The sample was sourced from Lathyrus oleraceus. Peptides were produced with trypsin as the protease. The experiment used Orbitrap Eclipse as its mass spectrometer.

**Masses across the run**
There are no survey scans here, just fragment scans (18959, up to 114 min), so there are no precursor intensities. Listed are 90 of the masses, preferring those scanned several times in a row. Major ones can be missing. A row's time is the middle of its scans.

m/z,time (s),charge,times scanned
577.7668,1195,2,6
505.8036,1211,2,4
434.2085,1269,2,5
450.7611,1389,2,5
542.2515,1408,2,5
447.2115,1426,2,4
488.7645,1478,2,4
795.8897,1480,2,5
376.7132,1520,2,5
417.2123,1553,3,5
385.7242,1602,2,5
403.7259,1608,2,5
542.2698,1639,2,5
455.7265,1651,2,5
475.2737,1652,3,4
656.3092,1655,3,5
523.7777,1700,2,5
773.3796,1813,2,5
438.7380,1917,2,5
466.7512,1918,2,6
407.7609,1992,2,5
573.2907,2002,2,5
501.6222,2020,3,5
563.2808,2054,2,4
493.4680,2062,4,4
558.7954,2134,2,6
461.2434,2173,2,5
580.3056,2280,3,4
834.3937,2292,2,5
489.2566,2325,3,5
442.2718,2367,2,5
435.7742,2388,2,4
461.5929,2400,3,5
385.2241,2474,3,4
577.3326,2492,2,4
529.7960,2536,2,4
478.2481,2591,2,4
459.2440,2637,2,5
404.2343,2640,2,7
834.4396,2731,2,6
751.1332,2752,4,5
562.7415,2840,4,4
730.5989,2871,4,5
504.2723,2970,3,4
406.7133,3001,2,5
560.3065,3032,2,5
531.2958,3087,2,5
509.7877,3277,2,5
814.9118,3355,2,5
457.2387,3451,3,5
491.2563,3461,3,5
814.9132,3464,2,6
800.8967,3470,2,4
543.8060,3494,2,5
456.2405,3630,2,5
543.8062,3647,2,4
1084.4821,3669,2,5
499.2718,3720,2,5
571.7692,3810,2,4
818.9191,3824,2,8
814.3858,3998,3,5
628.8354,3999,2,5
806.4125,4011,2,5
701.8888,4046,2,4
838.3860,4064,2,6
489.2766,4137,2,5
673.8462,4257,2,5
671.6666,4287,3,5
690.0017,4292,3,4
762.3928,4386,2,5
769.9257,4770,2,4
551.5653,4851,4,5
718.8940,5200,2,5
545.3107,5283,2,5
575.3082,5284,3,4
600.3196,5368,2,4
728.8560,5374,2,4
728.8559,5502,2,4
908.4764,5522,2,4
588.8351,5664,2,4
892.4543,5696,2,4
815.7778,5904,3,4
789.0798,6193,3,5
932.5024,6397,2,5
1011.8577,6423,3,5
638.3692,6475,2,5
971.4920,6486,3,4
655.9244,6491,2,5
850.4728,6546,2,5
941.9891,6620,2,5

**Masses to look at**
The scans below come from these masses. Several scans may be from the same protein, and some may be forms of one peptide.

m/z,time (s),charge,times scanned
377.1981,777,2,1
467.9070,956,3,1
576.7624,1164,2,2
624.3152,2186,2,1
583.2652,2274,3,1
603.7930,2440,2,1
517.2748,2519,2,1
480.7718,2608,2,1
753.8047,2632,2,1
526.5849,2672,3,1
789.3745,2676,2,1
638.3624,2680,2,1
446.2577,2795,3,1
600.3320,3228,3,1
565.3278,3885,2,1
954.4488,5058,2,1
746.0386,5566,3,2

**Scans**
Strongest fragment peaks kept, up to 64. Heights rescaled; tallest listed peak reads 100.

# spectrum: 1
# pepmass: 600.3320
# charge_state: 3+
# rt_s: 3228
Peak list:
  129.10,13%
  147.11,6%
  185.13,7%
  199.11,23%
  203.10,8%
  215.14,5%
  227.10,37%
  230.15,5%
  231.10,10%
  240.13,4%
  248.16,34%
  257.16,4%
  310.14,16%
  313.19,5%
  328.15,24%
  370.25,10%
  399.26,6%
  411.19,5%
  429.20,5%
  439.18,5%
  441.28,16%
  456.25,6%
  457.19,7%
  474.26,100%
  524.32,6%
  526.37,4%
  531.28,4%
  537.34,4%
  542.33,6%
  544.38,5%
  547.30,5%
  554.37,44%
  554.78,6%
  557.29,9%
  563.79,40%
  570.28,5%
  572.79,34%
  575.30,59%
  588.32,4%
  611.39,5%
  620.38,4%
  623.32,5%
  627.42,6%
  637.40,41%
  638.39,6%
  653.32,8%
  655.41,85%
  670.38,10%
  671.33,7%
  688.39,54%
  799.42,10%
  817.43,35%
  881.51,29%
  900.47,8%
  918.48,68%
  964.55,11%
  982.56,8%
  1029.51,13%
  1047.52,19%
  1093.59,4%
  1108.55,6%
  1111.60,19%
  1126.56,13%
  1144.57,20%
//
Annotated peaks: y1-H2O 129.10; y1 147.11; internal-LA 185.13; internal-TP 199.11; internal-ET-CO 203.10; internal-LT 215.14; internal-PE 227.10; y2-H2O 230.15; internal-ET 231.10; b2-NH3 240.13; y2 248.16; b2 257.16; internal-TPE-H2O 310.14; internal-QLA 313.19; internal-TPE 328.15; b3 370.25; internal-LALT 399.26; internal-TPET 429.20; b4 441.28; y4-H2O 456.25; internal-PETE 457.19; y4 474.26; a5 526.37; b5-NH3 537.34; b10-H2O(2+) 547.30; b5 554.37; y5-H2O 557.29; y10-H2O(2+) 563.79; internal-PETEL 570.28; y10(2+) 572.79; y5 575.30; y11(2+) 623.32; a6 627.42; b6-H2O 637.40; b6-NH3 638.39; b6 655.41; y6-H2O 670.38; internal-PETELT 671.33; y6 688.39; y7-H2O 799.42; y7 817.43; b8 881.51; y8-H2O 900.47; y8 918.48; b9-H2O 964.55; b9 982.56; y9-H2O 1029.51; y9 1047.52; b10-H2O 1093.59; b10 1111.60; y10-H2O 1126.56; y10 1144.57
Suggested sequence: KQLALTPETELTPETK
Probability correct: 99%

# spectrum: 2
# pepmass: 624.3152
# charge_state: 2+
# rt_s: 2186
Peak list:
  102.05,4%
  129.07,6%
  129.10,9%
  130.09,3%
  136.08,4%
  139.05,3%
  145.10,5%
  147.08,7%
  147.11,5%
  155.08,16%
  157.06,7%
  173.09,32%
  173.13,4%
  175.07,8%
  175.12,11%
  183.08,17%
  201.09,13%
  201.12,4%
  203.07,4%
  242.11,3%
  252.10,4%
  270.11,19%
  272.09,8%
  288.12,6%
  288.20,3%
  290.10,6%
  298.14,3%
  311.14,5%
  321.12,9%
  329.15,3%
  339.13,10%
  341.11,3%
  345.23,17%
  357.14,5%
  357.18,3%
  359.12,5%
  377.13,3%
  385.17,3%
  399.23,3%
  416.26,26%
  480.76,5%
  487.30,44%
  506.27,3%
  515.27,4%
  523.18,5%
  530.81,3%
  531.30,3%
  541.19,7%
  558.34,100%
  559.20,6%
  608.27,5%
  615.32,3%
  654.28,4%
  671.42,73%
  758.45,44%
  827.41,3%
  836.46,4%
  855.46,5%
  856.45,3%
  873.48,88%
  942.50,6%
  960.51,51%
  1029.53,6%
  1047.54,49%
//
Annotated peaks: a1 102.05; internal-AG 129.07; internal-SS-CO 147.08; internal-SS-H2O 157.06; a2 173.09; internal-SI-CO 173.13; internal-SS 175.07; y1 175.12; b2-H2O 183.08; b2 201.09; internal-SI 201.12; internal-SN(+0.98) 203.07; b3-H2O 270.11; internal-SSN(+0.98)-H2O 272.09; b3 288.12; y2 288.20; internal-SSN(+0.98) 290.10; y3 345.23; b4-H2O 357.14; y4-NH3 399.23; y4 416.26; y10(2+) 480.76; y5 487.30; y11-H2O(2+) 515.27; y6 558.34; b6-H2O 559.20; y7 671.42; y8 758.45; y9-H2O 855.46; y9-NH3 856.45; y9 873.48; y10-H2O 942.50; y10 960.51; y11-H2O 1029.53; y11 1047.54
Suggested sequence: EASSN(+0.98)SIAAAGLR
Probability correct: 99%

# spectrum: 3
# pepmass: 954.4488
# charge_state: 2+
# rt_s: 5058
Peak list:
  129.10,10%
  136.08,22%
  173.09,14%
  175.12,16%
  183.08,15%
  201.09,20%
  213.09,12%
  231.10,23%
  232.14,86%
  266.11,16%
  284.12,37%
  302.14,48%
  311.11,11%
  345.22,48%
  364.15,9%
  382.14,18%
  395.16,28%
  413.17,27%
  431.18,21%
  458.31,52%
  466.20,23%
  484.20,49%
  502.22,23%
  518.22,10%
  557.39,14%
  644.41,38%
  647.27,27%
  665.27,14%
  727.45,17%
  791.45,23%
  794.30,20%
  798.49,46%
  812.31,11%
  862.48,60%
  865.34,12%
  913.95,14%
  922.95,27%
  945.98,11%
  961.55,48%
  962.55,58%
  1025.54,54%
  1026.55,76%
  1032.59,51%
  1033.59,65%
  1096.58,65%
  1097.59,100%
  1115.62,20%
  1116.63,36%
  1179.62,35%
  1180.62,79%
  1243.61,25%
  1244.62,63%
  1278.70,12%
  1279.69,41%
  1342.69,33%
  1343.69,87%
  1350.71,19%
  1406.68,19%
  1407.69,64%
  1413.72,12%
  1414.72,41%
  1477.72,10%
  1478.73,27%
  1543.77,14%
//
Annotated peaks: Imm-Y 136.08; a2 173.09; y1 175.12; b2-H2O 183.08; b2 201.09; internal-TE-H2O 213.09; internal-TE 231.10; y2 232.14; b3-H2O 284.12; b3 302.14; internal-YM(+15.99) 311.11; y3 345.22; internal-EAY 364.15; internal-AYM(+15.99) 382.14; b4-H2O 413.17; b4 431.18; y4 458.31; b5-H2O 484.20; b5 502.22; y6 644.41; b6-H2O 647.27; b6 665.27; y7-CH4SO 727.45; y7 791.45; b7-H2O 794.30; y8-CH4SO 798.49; b7 812.31; y8 862.48; b8-H2O 865.34; y9-CH4SO 961.55; y9-CH4SO 13C 962.55; y9 1025.54; y10-CH4SO 1032.59; y10-CH4SO 13C 1033.59; y10 1096.58; y11-CH4SO 1179.62; y11 1243.61; y12-CH4SO 1342.69; y12 1406.68; y13-CH4SO 1413.72; y13 1477.72
Suggested sequence: EATEAYM(+15.99)AYAM(+15.99)SVLLGR
Probability correct: 99%

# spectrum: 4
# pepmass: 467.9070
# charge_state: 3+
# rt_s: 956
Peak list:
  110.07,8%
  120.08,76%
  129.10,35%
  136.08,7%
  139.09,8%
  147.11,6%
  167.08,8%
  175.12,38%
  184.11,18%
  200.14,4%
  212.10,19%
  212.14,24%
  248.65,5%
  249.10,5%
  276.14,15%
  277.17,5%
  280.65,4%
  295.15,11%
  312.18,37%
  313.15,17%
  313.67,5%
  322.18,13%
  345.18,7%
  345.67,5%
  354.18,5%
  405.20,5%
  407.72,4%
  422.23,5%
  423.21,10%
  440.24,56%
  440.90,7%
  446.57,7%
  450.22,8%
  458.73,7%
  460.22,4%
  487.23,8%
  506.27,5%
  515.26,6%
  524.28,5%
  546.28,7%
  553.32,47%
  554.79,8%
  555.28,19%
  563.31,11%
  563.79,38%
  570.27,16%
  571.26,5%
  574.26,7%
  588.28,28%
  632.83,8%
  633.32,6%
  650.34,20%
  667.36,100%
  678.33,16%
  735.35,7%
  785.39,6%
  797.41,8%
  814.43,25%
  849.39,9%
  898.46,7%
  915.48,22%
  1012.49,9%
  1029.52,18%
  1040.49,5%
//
Annotated peaks: Imm-H 110.07; Imm-F 120.08; y1 175.12; internal-PN-CO 184.11; internal-PN 212.10; b2-CH4SO 212.14; b2 276.14; y4(2+) 277.17; y2 312.18; internal-PNT 313.15; y6(2+) 407.72; y3-H2O 422.23; y3-NH3 423.21; y3 440.24; precursor-CH4SO(3+) 446.57; internal-PNTF 460.22; b4 487.23; y8-H2O(2+) 506.27; y8(2+) 515.26; b5-CH4SO 524.28; y4 553.32; y9-H2O(2+) 554.79; y9-NH3(2+) 555.28; y9(2+) 563.79; b5-H2O 570.27; b5-NH3 571.26; internal-PNTFN 574.26; b5 588.28; y5-NH3 650.34; y5 667.36; b6 735.35; b7-CH4SO 785.39; y6-NH3 797.41; y6 814.43; b7 849.39; y7-NH3 898.46; y7 915.48; y8-NH3 1012.49; y8 1029.52
Suggested sequence: M(+15.99)KPNTFNLQHR
Probability correct: 99%

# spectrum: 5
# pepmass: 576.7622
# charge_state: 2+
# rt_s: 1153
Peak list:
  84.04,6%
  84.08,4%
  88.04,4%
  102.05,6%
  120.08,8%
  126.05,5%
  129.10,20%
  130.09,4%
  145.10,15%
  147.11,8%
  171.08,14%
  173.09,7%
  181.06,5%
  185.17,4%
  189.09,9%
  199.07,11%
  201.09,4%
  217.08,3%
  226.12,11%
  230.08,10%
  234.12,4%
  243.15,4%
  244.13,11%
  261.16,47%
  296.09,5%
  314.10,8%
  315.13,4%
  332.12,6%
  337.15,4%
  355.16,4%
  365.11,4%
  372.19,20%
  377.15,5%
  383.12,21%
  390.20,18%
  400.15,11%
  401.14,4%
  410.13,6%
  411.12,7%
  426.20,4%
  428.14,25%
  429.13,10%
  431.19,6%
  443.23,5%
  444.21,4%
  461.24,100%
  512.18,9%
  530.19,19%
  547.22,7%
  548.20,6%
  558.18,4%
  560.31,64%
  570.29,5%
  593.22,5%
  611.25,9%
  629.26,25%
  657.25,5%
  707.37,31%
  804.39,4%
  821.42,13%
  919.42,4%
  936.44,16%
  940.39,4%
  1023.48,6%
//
Annotated peaks: Imm-E-H2O 84.04; Imm-K-NH3 84.08; Imm-D 88.04; a1 102.05; Imm-F 120.08; y1-H2O 129.10; y1-NH3 130.09; y1 147.11; internal-AE-CO 173.09; a2 189.09; b2-H2O 199.07; internal-AE 201.09; b2 217.08; internal-DN 230.08; y2-H2O 243.15; y2-NH3 244.13; y2 261.16; b3-H2O 314.10; internal-AEN 315.13; y3-H2O 372.19; internal-DNF 377.15; y3 390.20; b4-H2O 428.14; b4-NH3 429.13; y4-H2O 443.23; y4-NH3 444.21; y4 461.24; y5 560.31; b5 593.22; y6 707.37; y7-NH3 804.39; y7 821.42; y8-NH3 919.42; y8 936.44; y9 1023.48
Suggested sequence: ESDNFVAENK
Probability correct: 99%

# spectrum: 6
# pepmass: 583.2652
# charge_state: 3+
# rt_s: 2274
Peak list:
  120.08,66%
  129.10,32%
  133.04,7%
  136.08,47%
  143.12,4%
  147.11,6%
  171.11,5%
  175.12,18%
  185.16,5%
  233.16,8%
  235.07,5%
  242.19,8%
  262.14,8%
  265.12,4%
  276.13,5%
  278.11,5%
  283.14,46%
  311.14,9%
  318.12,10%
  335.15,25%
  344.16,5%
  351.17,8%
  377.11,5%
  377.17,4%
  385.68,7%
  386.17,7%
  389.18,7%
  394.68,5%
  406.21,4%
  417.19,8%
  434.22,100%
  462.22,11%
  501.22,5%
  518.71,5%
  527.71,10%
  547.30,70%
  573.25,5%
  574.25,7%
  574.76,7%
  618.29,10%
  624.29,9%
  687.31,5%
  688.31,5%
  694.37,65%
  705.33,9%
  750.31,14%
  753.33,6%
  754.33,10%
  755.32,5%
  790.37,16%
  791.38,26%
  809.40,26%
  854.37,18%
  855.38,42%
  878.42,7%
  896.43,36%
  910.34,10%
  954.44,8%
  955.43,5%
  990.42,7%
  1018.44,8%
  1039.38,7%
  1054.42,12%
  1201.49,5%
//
Annotated peaks: Imm-F 120.08; Imm-C(cam) 133.04; y1 175.12; internal-SM(+15.99) 235.07; b2 242.19; y2-NH3 318.12; y2 335.15; b6-H2O(2+) 344.16; internal-M(+15.99)ND 377.11; y3-NH3 417.19; y3 434.22; b9-H2O(2+) 518.71; b9(2+) 527.71; y4 547.30; b5 618.29; b6-H2O 687.31; y5 694.37; b6 705.33; y6-H2O 791.38; y6 809.40; y7-H2O 878.42; y7 896.43; b9-CH4SO 990.42; b9 1054.42; b10 1201.49
Suggested sequence: LKM(+15.99)NDSM(+15.99)SDFIVC(+57.02)R
Probability correct: 99%
Likely interfering peptide: YNGVFQEC(+57.02)C(+57.02)QAEDK, 3+, precursor 583.24. Ions: y1 147.11; y2 262.14; b2 278.11; y4 462.22; y6 750.31; y7 910.34; y8 1039.38

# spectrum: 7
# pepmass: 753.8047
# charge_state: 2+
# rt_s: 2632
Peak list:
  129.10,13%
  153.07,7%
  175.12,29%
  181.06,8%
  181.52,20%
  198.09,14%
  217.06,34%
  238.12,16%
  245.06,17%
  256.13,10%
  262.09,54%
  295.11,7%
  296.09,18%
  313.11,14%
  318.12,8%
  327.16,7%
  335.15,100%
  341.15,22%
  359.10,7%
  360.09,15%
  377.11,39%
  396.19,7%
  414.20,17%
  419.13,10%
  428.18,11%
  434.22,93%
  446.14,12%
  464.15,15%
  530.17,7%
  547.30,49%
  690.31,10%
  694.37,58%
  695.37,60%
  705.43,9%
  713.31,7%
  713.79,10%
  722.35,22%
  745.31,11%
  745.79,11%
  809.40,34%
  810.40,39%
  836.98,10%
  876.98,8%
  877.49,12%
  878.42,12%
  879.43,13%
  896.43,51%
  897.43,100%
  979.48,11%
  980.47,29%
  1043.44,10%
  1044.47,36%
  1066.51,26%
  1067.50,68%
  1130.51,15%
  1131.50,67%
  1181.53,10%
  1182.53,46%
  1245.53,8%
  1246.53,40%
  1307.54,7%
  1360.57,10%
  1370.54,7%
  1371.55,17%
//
Relative to scan 6, the neutral mass is about 241.18 Da lighter. Shared peaks include that scan's y1, y2, y3, y4, y5, y6 and y7. Shifted by that mass: scan 6's b5 to 377.11 (b3 here), b6 to 464.15 (b4 here).
Annotated peaks: y1 175.12; b2-CH4SO 198.09; b2-NH3 245.06; b2 262.09; b3-CH4SO 313.11; y2-NH3 318.12; y2 335.15; b3-H2O 359.10; b3-NH3 360.09; b3 377.11; y3 434.22; b4-H2O 446.14; b4 464.15; y4 547.30; y5 694.37; y6 809.40; y7-H2O 878.42; y7-H2O 13C 879.43; y7 896.43; y9-CH4SO 1066.51; y9 1130.51; y10-CH4SO 1181.53; y10 1245.53
Suggested sequence: M(+15.99)NDSM(+15.99)SDFIVC(+57.02)R
Probability correct: 99%

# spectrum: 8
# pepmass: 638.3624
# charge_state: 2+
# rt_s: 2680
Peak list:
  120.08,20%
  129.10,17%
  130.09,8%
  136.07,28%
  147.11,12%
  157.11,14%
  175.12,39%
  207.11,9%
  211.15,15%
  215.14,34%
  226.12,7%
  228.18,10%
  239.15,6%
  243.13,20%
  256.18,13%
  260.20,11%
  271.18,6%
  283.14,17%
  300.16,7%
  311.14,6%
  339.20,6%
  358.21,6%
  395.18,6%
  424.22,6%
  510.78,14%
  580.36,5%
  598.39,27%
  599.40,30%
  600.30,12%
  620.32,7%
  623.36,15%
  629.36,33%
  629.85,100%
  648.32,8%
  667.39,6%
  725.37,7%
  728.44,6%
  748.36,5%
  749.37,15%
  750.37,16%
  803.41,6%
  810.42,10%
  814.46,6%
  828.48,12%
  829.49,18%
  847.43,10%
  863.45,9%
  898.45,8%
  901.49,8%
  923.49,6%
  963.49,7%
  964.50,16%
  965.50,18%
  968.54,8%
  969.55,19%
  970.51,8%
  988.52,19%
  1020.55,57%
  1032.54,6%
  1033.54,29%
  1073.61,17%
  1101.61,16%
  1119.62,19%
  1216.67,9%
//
Annotated peaks: Imm-F 120.08; y1-H2O 157.11; y1 175.12; a2 228.18; b2-NH3 239.15; b2 256.18; y2-NH3 271.18; y3-NH3 358.21; y9(2+) 510.78; b5 580.36; precursor-H2O(2+) 629.36; precursor-NH3(2+) 629.85; b6 667.39; y7 810.42; b7 814.46; b8 901.49; y8 923.49; b9-H2O 970.51; b9 988.52; y9 1020.55; a10 1073.61; b10 1101.61; y10 1119.62
Suggested sequence: RVPLNSFSSIR
Probability correct: 99%

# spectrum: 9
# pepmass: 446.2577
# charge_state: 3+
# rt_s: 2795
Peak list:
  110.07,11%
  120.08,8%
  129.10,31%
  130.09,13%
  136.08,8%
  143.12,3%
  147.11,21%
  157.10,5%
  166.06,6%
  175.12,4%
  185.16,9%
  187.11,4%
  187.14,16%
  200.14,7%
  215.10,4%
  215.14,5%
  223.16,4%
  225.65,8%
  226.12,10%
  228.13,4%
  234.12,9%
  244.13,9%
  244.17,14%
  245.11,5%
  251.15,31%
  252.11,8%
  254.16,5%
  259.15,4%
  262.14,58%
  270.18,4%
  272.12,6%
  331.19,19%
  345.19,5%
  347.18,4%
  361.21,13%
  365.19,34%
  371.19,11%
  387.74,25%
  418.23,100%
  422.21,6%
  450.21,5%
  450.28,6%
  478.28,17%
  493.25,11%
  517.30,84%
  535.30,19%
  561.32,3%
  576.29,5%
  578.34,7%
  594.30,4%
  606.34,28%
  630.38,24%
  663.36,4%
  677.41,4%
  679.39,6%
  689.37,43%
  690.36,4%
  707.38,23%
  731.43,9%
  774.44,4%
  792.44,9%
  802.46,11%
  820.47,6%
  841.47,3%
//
Annotated peaks: Imm-H 110.07; y1-H2O 129.10; y1-NH3 130.09; y1 147.11; internal-VG 157.10; internal-VD-CO 187.11; internal-TL-CO 187.14; internal-NI-CO 200.14; internal-VD 215.10; internal-TL 215.14; a2 223.16; internal-NI 228.13; y2-H2O 244.13; y2-NH3 245.11; b2 251.15; internal-HN 252.11; y5(2+) 259.15; y2 262.14; internal-LVG 270.18; internal-GVD 272.12; b7-H2O(2+) 345.19; b3-H2O 347.18; y3 361.21; b3 365.19; internal-VGVD 371.19; y4 418.23; internal-HNIG 422.21; a4 450.28; b4 478.28; y5 517.30; b5 535.30; a6 578.34; b6 606.34; y6 630.38; a7 679.39; b7-H2O 689.37; b7-NH3 690.36; b7 707.38; y7 731.43; b8 820.47; y9-H2O 841.47
Suggested sequence: IHNIGATLVGVDK
Probability correct: 99%

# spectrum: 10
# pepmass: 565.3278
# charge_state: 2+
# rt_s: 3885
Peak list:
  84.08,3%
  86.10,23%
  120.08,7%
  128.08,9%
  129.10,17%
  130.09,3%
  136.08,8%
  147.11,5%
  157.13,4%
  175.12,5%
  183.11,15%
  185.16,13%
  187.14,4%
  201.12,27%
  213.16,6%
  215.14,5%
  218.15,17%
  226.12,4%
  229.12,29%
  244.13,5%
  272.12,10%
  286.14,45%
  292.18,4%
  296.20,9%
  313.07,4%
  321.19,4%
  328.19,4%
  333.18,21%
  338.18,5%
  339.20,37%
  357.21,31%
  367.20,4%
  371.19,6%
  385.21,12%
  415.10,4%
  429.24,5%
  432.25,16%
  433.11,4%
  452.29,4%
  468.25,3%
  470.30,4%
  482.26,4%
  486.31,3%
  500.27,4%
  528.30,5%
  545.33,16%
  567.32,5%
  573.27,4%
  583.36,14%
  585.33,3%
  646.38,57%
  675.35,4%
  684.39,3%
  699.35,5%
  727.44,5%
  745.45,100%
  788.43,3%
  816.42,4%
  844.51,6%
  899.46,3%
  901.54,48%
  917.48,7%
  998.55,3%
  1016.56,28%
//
Annotated peaks: Imm-K-NH3 84.08; Imm-L/I 86.10; y1-H2O 129.10; y1-NH3 130.09; y1 147.11; internal-LV-CO 185.16; internal-TL-CO 187.14; a2 201.12; internal-LV 213.16; internal-TL 215.14; y2 218.15; b2 229.12; internal-DGV 272.12; b3 286.14; internal-LVD 328.19; y3 333.18; a4 357.21; b4-H2O 367.20; internal-DGVV 371.19; b4 385.21; internal-TLVD 429.24; y4 432.25; y10-NH3(2+) 500.27; y5-NH3 528.30; y5 545.33; b6-H2O 567.32; b6 585.33; y6 646.38; y7-H2O 727.44; y7 745.45; y8 844.51; y9 901.54; y10-H2O 998.55; y10 1016.56
Suggested sequence: LDGVVTLVDAK
Probability correct: 99%

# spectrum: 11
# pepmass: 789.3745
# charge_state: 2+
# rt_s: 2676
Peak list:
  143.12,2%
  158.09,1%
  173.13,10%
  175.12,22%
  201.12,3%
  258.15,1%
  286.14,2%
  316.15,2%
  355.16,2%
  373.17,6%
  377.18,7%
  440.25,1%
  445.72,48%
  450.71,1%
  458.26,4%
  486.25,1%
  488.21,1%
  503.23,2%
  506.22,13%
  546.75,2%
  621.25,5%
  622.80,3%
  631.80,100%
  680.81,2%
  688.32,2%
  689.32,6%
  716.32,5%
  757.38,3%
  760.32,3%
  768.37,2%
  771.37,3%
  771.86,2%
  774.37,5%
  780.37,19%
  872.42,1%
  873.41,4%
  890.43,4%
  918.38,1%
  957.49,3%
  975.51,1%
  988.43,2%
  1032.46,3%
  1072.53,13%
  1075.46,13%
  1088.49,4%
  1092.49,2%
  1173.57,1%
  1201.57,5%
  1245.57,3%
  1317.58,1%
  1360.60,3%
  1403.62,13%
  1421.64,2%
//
Annotated peaks: y1-NH3 158.09; a2 173.13; y1 175.12; b2 201.12; internal-GIS 258.15; internal-LDG 286.14; b3 316.15; b4-H2O 355.16; b4 373.17; y3 377.18; y7(2+) 445.72; a5 458.26; b5 486.25; y4-H2O 488.21; y8(2+) 503.23; y4 506.22; y9(2+) 546.75; y5 621.25; y11-H2O(2+) 622.80; y11(2+) 631.80; y12-NH3(2+) 680.81; b7 688.32; y12(2+) 689.32; y6-NH3 760.32; precursor-H2O(2+) 780.37; y7-H2O 872.42; y7-NH3 873.41; y7 890.43; b9 957.49; y8-NH3 988.43; b10 1072.53; y9-NH3 1075.46; y9 1092.49; a11 1173.57; b11 1201.57; y11-NH3 1245.57; y12-NH3 1360.60; b13 1403.62
Suggested sequence: SLDGISDIRDESDR
Probability correct: 99%

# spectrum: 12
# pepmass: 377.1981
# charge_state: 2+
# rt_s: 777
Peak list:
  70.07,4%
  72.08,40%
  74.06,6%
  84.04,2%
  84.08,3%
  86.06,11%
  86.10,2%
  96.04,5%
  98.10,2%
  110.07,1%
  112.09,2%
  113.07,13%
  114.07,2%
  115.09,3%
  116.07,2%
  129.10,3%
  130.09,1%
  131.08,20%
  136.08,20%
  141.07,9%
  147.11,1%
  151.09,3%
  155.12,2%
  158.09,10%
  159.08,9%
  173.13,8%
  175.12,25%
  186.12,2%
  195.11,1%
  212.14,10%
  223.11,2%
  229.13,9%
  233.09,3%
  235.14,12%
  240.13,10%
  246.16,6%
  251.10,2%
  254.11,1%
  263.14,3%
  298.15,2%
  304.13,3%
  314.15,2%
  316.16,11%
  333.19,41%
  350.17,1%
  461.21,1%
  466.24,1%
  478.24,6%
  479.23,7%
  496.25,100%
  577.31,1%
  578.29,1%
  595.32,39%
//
Annotated peaks: Imm-V 72.08; Imm-T 74.06; Imm-R-NH3 112.09; a2 131.08; Imm-Y 136.08; b2-H2O 141.07; y1-NH3 158.09; b2 159.08; y1 175.12; internal-YS-CO 223.11; y2-NH3 229.13; internal-YS-H2O 233.09; internal-VY-CO 235.14; b3-H2O 240.13; y2 246.16; internal-YS 251.10; internal-VY 263.14; y3-NH3 316.16; y3 333.19; internal-VYS 350.17; y4-H2O 478.24; y4-NH3 479.23; y4 496.25; y5-H2O 577.31; y5-NH3 578.29; y5 595.32
Suggested sequence: GTVYSAR
Probability correct: 99%

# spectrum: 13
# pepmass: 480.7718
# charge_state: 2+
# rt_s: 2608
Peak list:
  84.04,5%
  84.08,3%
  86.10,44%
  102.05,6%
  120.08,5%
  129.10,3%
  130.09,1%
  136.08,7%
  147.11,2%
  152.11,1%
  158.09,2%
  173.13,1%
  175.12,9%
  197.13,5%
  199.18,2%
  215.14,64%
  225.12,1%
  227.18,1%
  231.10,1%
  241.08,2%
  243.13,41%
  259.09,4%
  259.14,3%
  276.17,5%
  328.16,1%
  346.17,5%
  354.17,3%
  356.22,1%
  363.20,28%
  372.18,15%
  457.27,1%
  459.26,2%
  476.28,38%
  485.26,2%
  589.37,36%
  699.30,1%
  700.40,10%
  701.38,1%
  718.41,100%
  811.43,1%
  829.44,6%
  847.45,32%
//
Annotated peaks: Imm-E-H2O 84.04; Imm-L/I 86.10; Imm-E 102.05; y1-NH3 158.09; y1 175.12; internal-LL-CO 199.18; a2 215.14; b2-H2O 225.12; internal-LL 227.18; internal-EE-CO 231.10; internal-EE-H2O 241.08; b2 243.13; internal-EE 259.09; y2-NH3 259.14; y2 276.17; y3-NH3 346.17; b3-H2O 354.17; internal-ELL 356.22; y3 363.20; b3 372.18; a4 457.27; y4-NH3 459.26; y4 476.28; b4 485.26; y5 589.37; y6-H2O 700.40; y6-NH3 701.38; y6 718.41; y7-H2O 829.44; y7 847.45
Suggested sequence: LEELLSTR
Probability correct: 99%

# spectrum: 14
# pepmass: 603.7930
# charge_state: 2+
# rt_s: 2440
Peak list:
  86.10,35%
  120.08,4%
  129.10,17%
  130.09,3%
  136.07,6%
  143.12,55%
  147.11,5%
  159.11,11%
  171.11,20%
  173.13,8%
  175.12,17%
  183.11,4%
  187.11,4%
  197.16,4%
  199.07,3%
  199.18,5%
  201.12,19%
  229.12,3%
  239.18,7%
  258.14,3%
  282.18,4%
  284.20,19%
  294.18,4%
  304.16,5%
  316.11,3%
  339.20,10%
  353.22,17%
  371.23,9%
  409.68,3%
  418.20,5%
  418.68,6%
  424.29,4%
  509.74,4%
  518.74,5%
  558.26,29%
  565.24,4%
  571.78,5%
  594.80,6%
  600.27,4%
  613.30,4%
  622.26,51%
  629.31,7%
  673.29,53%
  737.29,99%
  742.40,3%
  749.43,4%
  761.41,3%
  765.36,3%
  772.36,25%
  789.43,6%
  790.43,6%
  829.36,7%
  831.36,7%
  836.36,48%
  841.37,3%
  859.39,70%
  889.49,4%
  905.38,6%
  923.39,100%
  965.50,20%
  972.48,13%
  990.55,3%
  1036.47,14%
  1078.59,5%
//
Annotated peaks: Imm-L/I 86.10; a2 143.12; internal-SV-CO 159.11; b2 171.11; internal-LS-CO 173.13; y1 175.12; internal-LS-H2O 183.11; internal-SV 187.11; internal-LS 201.12; b3 284.20; y2 304.16; b4-H2O 353.22; b4 371.23; y7-H2O(2+) 409.68; y3 418.20; y7(2+) 418.68; y9-H2O(2+) 509.74; y9(2+) 518.74; y5-CH4SO 558.26; y4 565.24; y5 622.26; y6-CH4SO 673.29; y6 737.29; y7-CH4SO 772.36; y7 836.36; y8-CH4SO 859.39; y8-H2O 905.38; y8 923.39; y9-CH4SO 972.48; y9 1036.47
Suggested sequence: GLLSVDGM(+15.99)NER
Probability correct: 99%

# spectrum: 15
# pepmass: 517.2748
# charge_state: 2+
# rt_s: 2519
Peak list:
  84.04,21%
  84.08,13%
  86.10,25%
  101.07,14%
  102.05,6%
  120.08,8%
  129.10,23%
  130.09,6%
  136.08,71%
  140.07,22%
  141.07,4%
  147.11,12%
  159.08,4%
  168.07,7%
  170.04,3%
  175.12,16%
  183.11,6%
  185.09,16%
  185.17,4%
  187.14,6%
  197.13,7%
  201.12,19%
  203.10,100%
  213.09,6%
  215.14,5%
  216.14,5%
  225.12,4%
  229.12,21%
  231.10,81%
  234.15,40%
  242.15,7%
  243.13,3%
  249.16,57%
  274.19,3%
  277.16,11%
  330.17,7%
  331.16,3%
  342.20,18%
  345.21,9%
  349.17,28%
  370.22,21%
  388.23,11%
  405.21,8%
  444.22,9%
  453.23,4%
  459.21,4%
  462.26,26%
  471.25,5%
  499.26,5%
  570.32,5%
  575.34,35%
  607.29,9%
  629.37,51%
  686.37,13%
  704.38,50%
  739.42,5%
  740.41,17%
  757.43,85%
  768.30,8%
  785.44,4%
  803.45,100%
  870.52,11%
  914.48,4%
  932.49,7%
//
Annotated peaks: Imm-E-H2O 84.04; Imm-K-NH3 84.08; Imm-L/I 86.10; Imm-E 102.05; y1-H2O 129.10; y1-NH3 130.09; y1 147.11; internal-EV-CO 201.12; a2 203.10; b2-H2O 213.09; internal-EL-CO 215.14; y2-H2O 216.14; internal-EL-H2O 225.12; internal-EV 229.12; b2 231.10; y2 234.15; internal-EL 243.13; b3 330.17; y3-H2O 331.16; internal-VEL 342.20; y3 349.17; b4 459.21; y4 462.26; internal-EVEL 471.25; y5 575.34; y6-H2O 686.37; y6 704.38; y7-H2O 785.44; y7 803.45; y8-H2O 914.48; y8 932.49
Suggested sequence: TEVELLDSK
Probability correct: 99%
Likely interfering peptide: YLQLQNVR, 2+, precursor 517.29. Ions: y1 175.12; y2 274.19; b2 277.16; y3 388.23; b3 405.21; y5 629.37; y6 757.43; y7 870.52

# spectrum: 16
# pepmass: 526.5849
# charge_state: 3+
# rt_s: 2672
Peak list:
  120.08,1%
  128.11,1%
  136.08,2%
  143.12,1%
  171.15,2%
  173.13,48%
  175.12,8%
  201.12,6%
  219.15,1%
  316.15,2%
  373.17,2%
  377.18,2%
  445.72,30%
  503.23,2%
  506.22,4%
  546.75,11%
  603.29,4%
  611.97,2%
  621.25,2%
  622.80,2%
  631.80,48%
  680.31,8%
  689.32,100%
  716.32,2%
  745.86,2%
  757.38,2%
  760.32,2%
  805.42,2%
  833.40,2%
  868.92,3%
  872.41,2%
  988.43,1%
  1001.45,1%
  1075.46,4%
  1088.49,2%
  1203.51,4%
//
Same neutral mass as scan 11, at another charge and at about the same time. The peaks in common include scan 11's y3, y4, y5, y7(2+), y8(2+), y9(2+), y11(2+) and y12(2+).
Annotated peaks: a2 173.13; y1 175.12; b2 201.12; b3 316.15; b4 373.17; y3 377.18; y7(2+) 445.72; y8(2+) 503.23; y4 506.22; y9(2+) 546.75; y10(2+) 603.29; y5 621.25; y11-H2O(2+) 622.80; y11(2+) 631.80; y12-H2O(2+) 680.31; y12(2+) 689.32; y13(2+) 745.86; y6-NH3 760.32; y8-NH3 988.43; y9-NH3 1075.46
Suggested sequence: SLDGISDIRDESDR
Probability correct: 99%

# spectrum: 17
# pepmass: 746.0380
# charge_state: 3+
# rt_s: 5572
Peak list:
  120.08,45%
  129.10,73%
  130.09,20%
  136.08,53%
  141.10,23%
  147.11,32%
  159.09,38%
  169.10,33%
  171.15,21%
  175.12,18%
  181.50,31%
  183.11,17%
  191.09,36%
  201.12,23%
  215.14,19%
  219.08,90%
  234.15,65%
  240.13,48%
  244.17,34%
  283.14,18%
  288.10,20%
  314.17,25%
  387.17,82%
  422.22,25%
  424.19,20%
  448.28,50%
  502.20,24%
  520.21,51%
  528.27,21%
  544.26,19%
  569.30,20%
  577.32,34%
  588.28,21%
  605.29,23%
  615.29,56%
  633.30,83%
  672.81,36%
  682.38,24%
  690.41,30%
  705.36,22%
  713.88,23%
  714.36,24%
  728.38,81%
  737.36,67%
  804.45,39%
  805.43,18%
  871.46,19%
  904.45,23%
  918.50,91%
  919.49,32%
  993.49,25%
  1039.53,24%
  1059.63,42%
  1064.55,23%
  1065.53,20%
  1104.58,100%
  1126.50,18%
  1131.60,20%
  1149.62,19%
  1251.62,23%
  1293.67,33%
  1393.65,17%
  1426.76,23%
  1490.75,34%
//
Annotated peaks: y1-H2O 129.10; y1-NH3 130.09; internal-PA-CO 141.10; y1 147.11; Imm-W 159.09; internal-PA 169.10; a2 191.09; internal-TI 215.14; b2 219.08; y2 234.15; internal-PAA 240.13; b3-H2O 288.10; b4-H2O 387.17; y4 448.28; b5-H2O 502.20; b5 520.21; b6-CH4SO 569.30; y5 577.32; b6-H2O 615.29; b6 633.30; b7-CH4SO 682.38; y6 690.41; b7-H2O 728.38; y13-NH3(2+) 737.36; y7 804.45; y8 918.50; y9 1104.58; y10 1251.62; y13-CH4SO 1426.76; y13 1490.75
Suggested sequence: M(+15.99)ASVDIIPAAM(+15.99)WNNLETISK
Probability correct: 65%
Also possible: M(+15.99)ASVDIIPASMWNNLETISK 35%
The evidence is split between these peptides.

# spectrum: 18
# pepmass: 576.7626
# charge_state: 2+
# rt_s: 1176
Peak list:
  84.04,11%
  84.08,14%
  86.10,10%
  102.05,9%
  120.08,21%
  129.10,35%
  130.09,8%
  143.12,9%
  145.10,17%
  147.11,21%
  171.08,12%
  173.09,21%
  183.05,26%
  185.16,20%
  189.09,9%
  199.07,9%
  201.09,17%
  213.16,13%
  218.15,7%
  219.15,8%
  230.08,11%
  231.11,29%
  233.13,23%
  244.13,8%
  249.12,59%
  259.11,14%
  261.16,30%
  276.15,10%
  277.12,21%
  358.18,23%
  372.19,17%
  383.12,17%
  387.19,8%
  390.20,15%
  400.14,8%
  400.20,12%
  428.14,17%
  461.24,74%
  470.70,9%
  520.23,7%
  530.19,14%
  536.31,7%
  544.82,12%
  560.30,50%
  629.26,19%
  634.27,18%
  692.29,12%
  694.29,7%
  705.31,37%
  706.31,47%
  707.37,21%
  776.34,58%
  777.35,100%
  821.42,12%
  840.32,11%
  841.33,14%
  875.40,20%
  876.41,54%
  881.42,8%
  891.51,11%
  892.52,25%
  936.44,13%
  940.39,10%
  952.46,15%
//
The same precursor as scan 5 and at about the same time. Recurring here: scan 5's y1, y2, y3, y4, y5, y6, y7 and y8.
Annotated peaks: Imm-E-H2O 84.04; Imm-K-NH3 84.08; a1 102.05; Imm-F 120.08; y1-H2O 129.10; y1-NH3 130.09; y1 147.11; a2 189.09; b2-H2O 199.07; y2-NH3 244.13; y2 261.16; y3-H2O 372.19; y3 390.20; b4-H2O 428.14; y4 461.24; y5 560.30; b6 692.29; y6 707.37; y7 821.42; y8 936.44
Suggested sequence: ESDNFVAENK
Probability correct: 99%
Likely interfering peptide: EFVAANDEEK, 2+, precursor 576.26. Ions: y2 276.15; b2 277.12; y4 520.23; y5 634.27; y6 705.31; y7 776.34; y8 875.40

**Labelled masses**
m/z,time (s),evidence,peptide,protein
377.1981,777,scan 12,GTVYSAR,"DNA gyrase subunit A, chloroplastic/mitochondrial (A0A9D4W3W8)"
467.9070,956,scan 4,M(+15.99)KPNTFNLQHR,"DNA gyrase subunit A, chloroplastic/mitochondrial (A0A9D4W3W8)"
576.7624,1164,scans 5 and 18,ESDNFVAENK,"DNA gyrase subunit A, chloroplastic/mitochondrial (A0A9D4W3W8)"
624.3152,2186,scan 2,EASSN(+0.98)SIAAAGLR,"DNA gyrase subunit A, chloroplastic/mitochondrial (A0A9D4W3W8)"
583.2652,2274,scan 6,LKM(+15.99)NDSM(+15.99)SDFIVC(+57.02)R,"DNA gyrase subunit A, chloroplastic/mitochondrial (A0A9D4W3W8)"
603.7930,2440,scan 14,GLLSVDGM(+15.99)NER,CobW C-terminal domain-containing protein (A0A9D5A8J3)
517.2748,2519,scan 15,TEVELLDSK,"DNA gyrase subunit A, chloroplastic/mitochondrial (A0A9D4W3W8)"
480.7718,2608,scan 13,LEELLSTR,"DNA gyrase subunit A, chloroplastic/mitochondrial (A0A9D4W3W8)"
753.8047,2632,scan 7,M(+15.99)NDSM(+15.99)SDFIVC(+57.02)R,"DNA gyrase subunit A, chloroplastic/mitochondrial (A0A9D4W3W8)"
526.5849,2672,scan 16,SLDGISDIRDESDR,"DNA gyrase subunit A, chloroplastic/mitochondrial (A0A9D4W3W8)"
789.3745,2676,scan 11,SLDGISDIRDESDR,"DNA gyrase subunit A, chloroplastic/mitochondrial (A0A9D4W3W8)"
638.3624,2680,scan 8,RVPLNSFSSIR,"DNA gyrase subunit A, chloroplastic/mitochondrial (A0A9D4W3W8)"
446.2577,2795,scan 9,IHNIGATLVGVDK,NADH dehydrogenase [ubiquinone] 1 alpha subcomplex subunit 12 (A0A9D4XQD0)
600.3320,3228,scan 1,KQLALTPETELTPETK,Acyl carrier protein (A0A9D4ZVC3)
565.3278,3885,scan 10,LDGVVTLVDAK,CobW C-terminal domain-containing protein (A0A9D5A8J3)
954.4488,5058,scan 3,EATEAYM(+15.99)AYAM(+15.99)SVLLGR,"DNA gyrase subunit A, chloroplastic/mitochondrial (A0A9D4W3W8)"
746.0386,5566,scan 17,M(+15.99)ASVDIIPAAM(+15.99)WNNLETISK (uncertain),"DNA gyrase subunit A, chloroplastic/mitochondrial (A0A9D4W3W8), if the peptide is right"

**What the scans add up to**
- Scans 2, 3, 4, 5, 6, 7, 8, 11, 12, 13, 15, 16 and 18: 11 peptides of DNA gyrase subunit A, chloroplastic/mitochondrial (KIW84_061240, A0A9D4W3W8). These scans cover residues 106-122, 337-345, 377-390, 491-503, 528-537, 546-553, 611-621, 631-644, 656-662 and 716-726 of its 942 residues. Scan 17 may belong here too.
- Scans 10 and 14: 2 peptides of CobW C-terminal domain-containing protein (KIW84_066388, A0A9D5A8J3). These scans cover residues 209-219 and 393-403 of its 452 residues.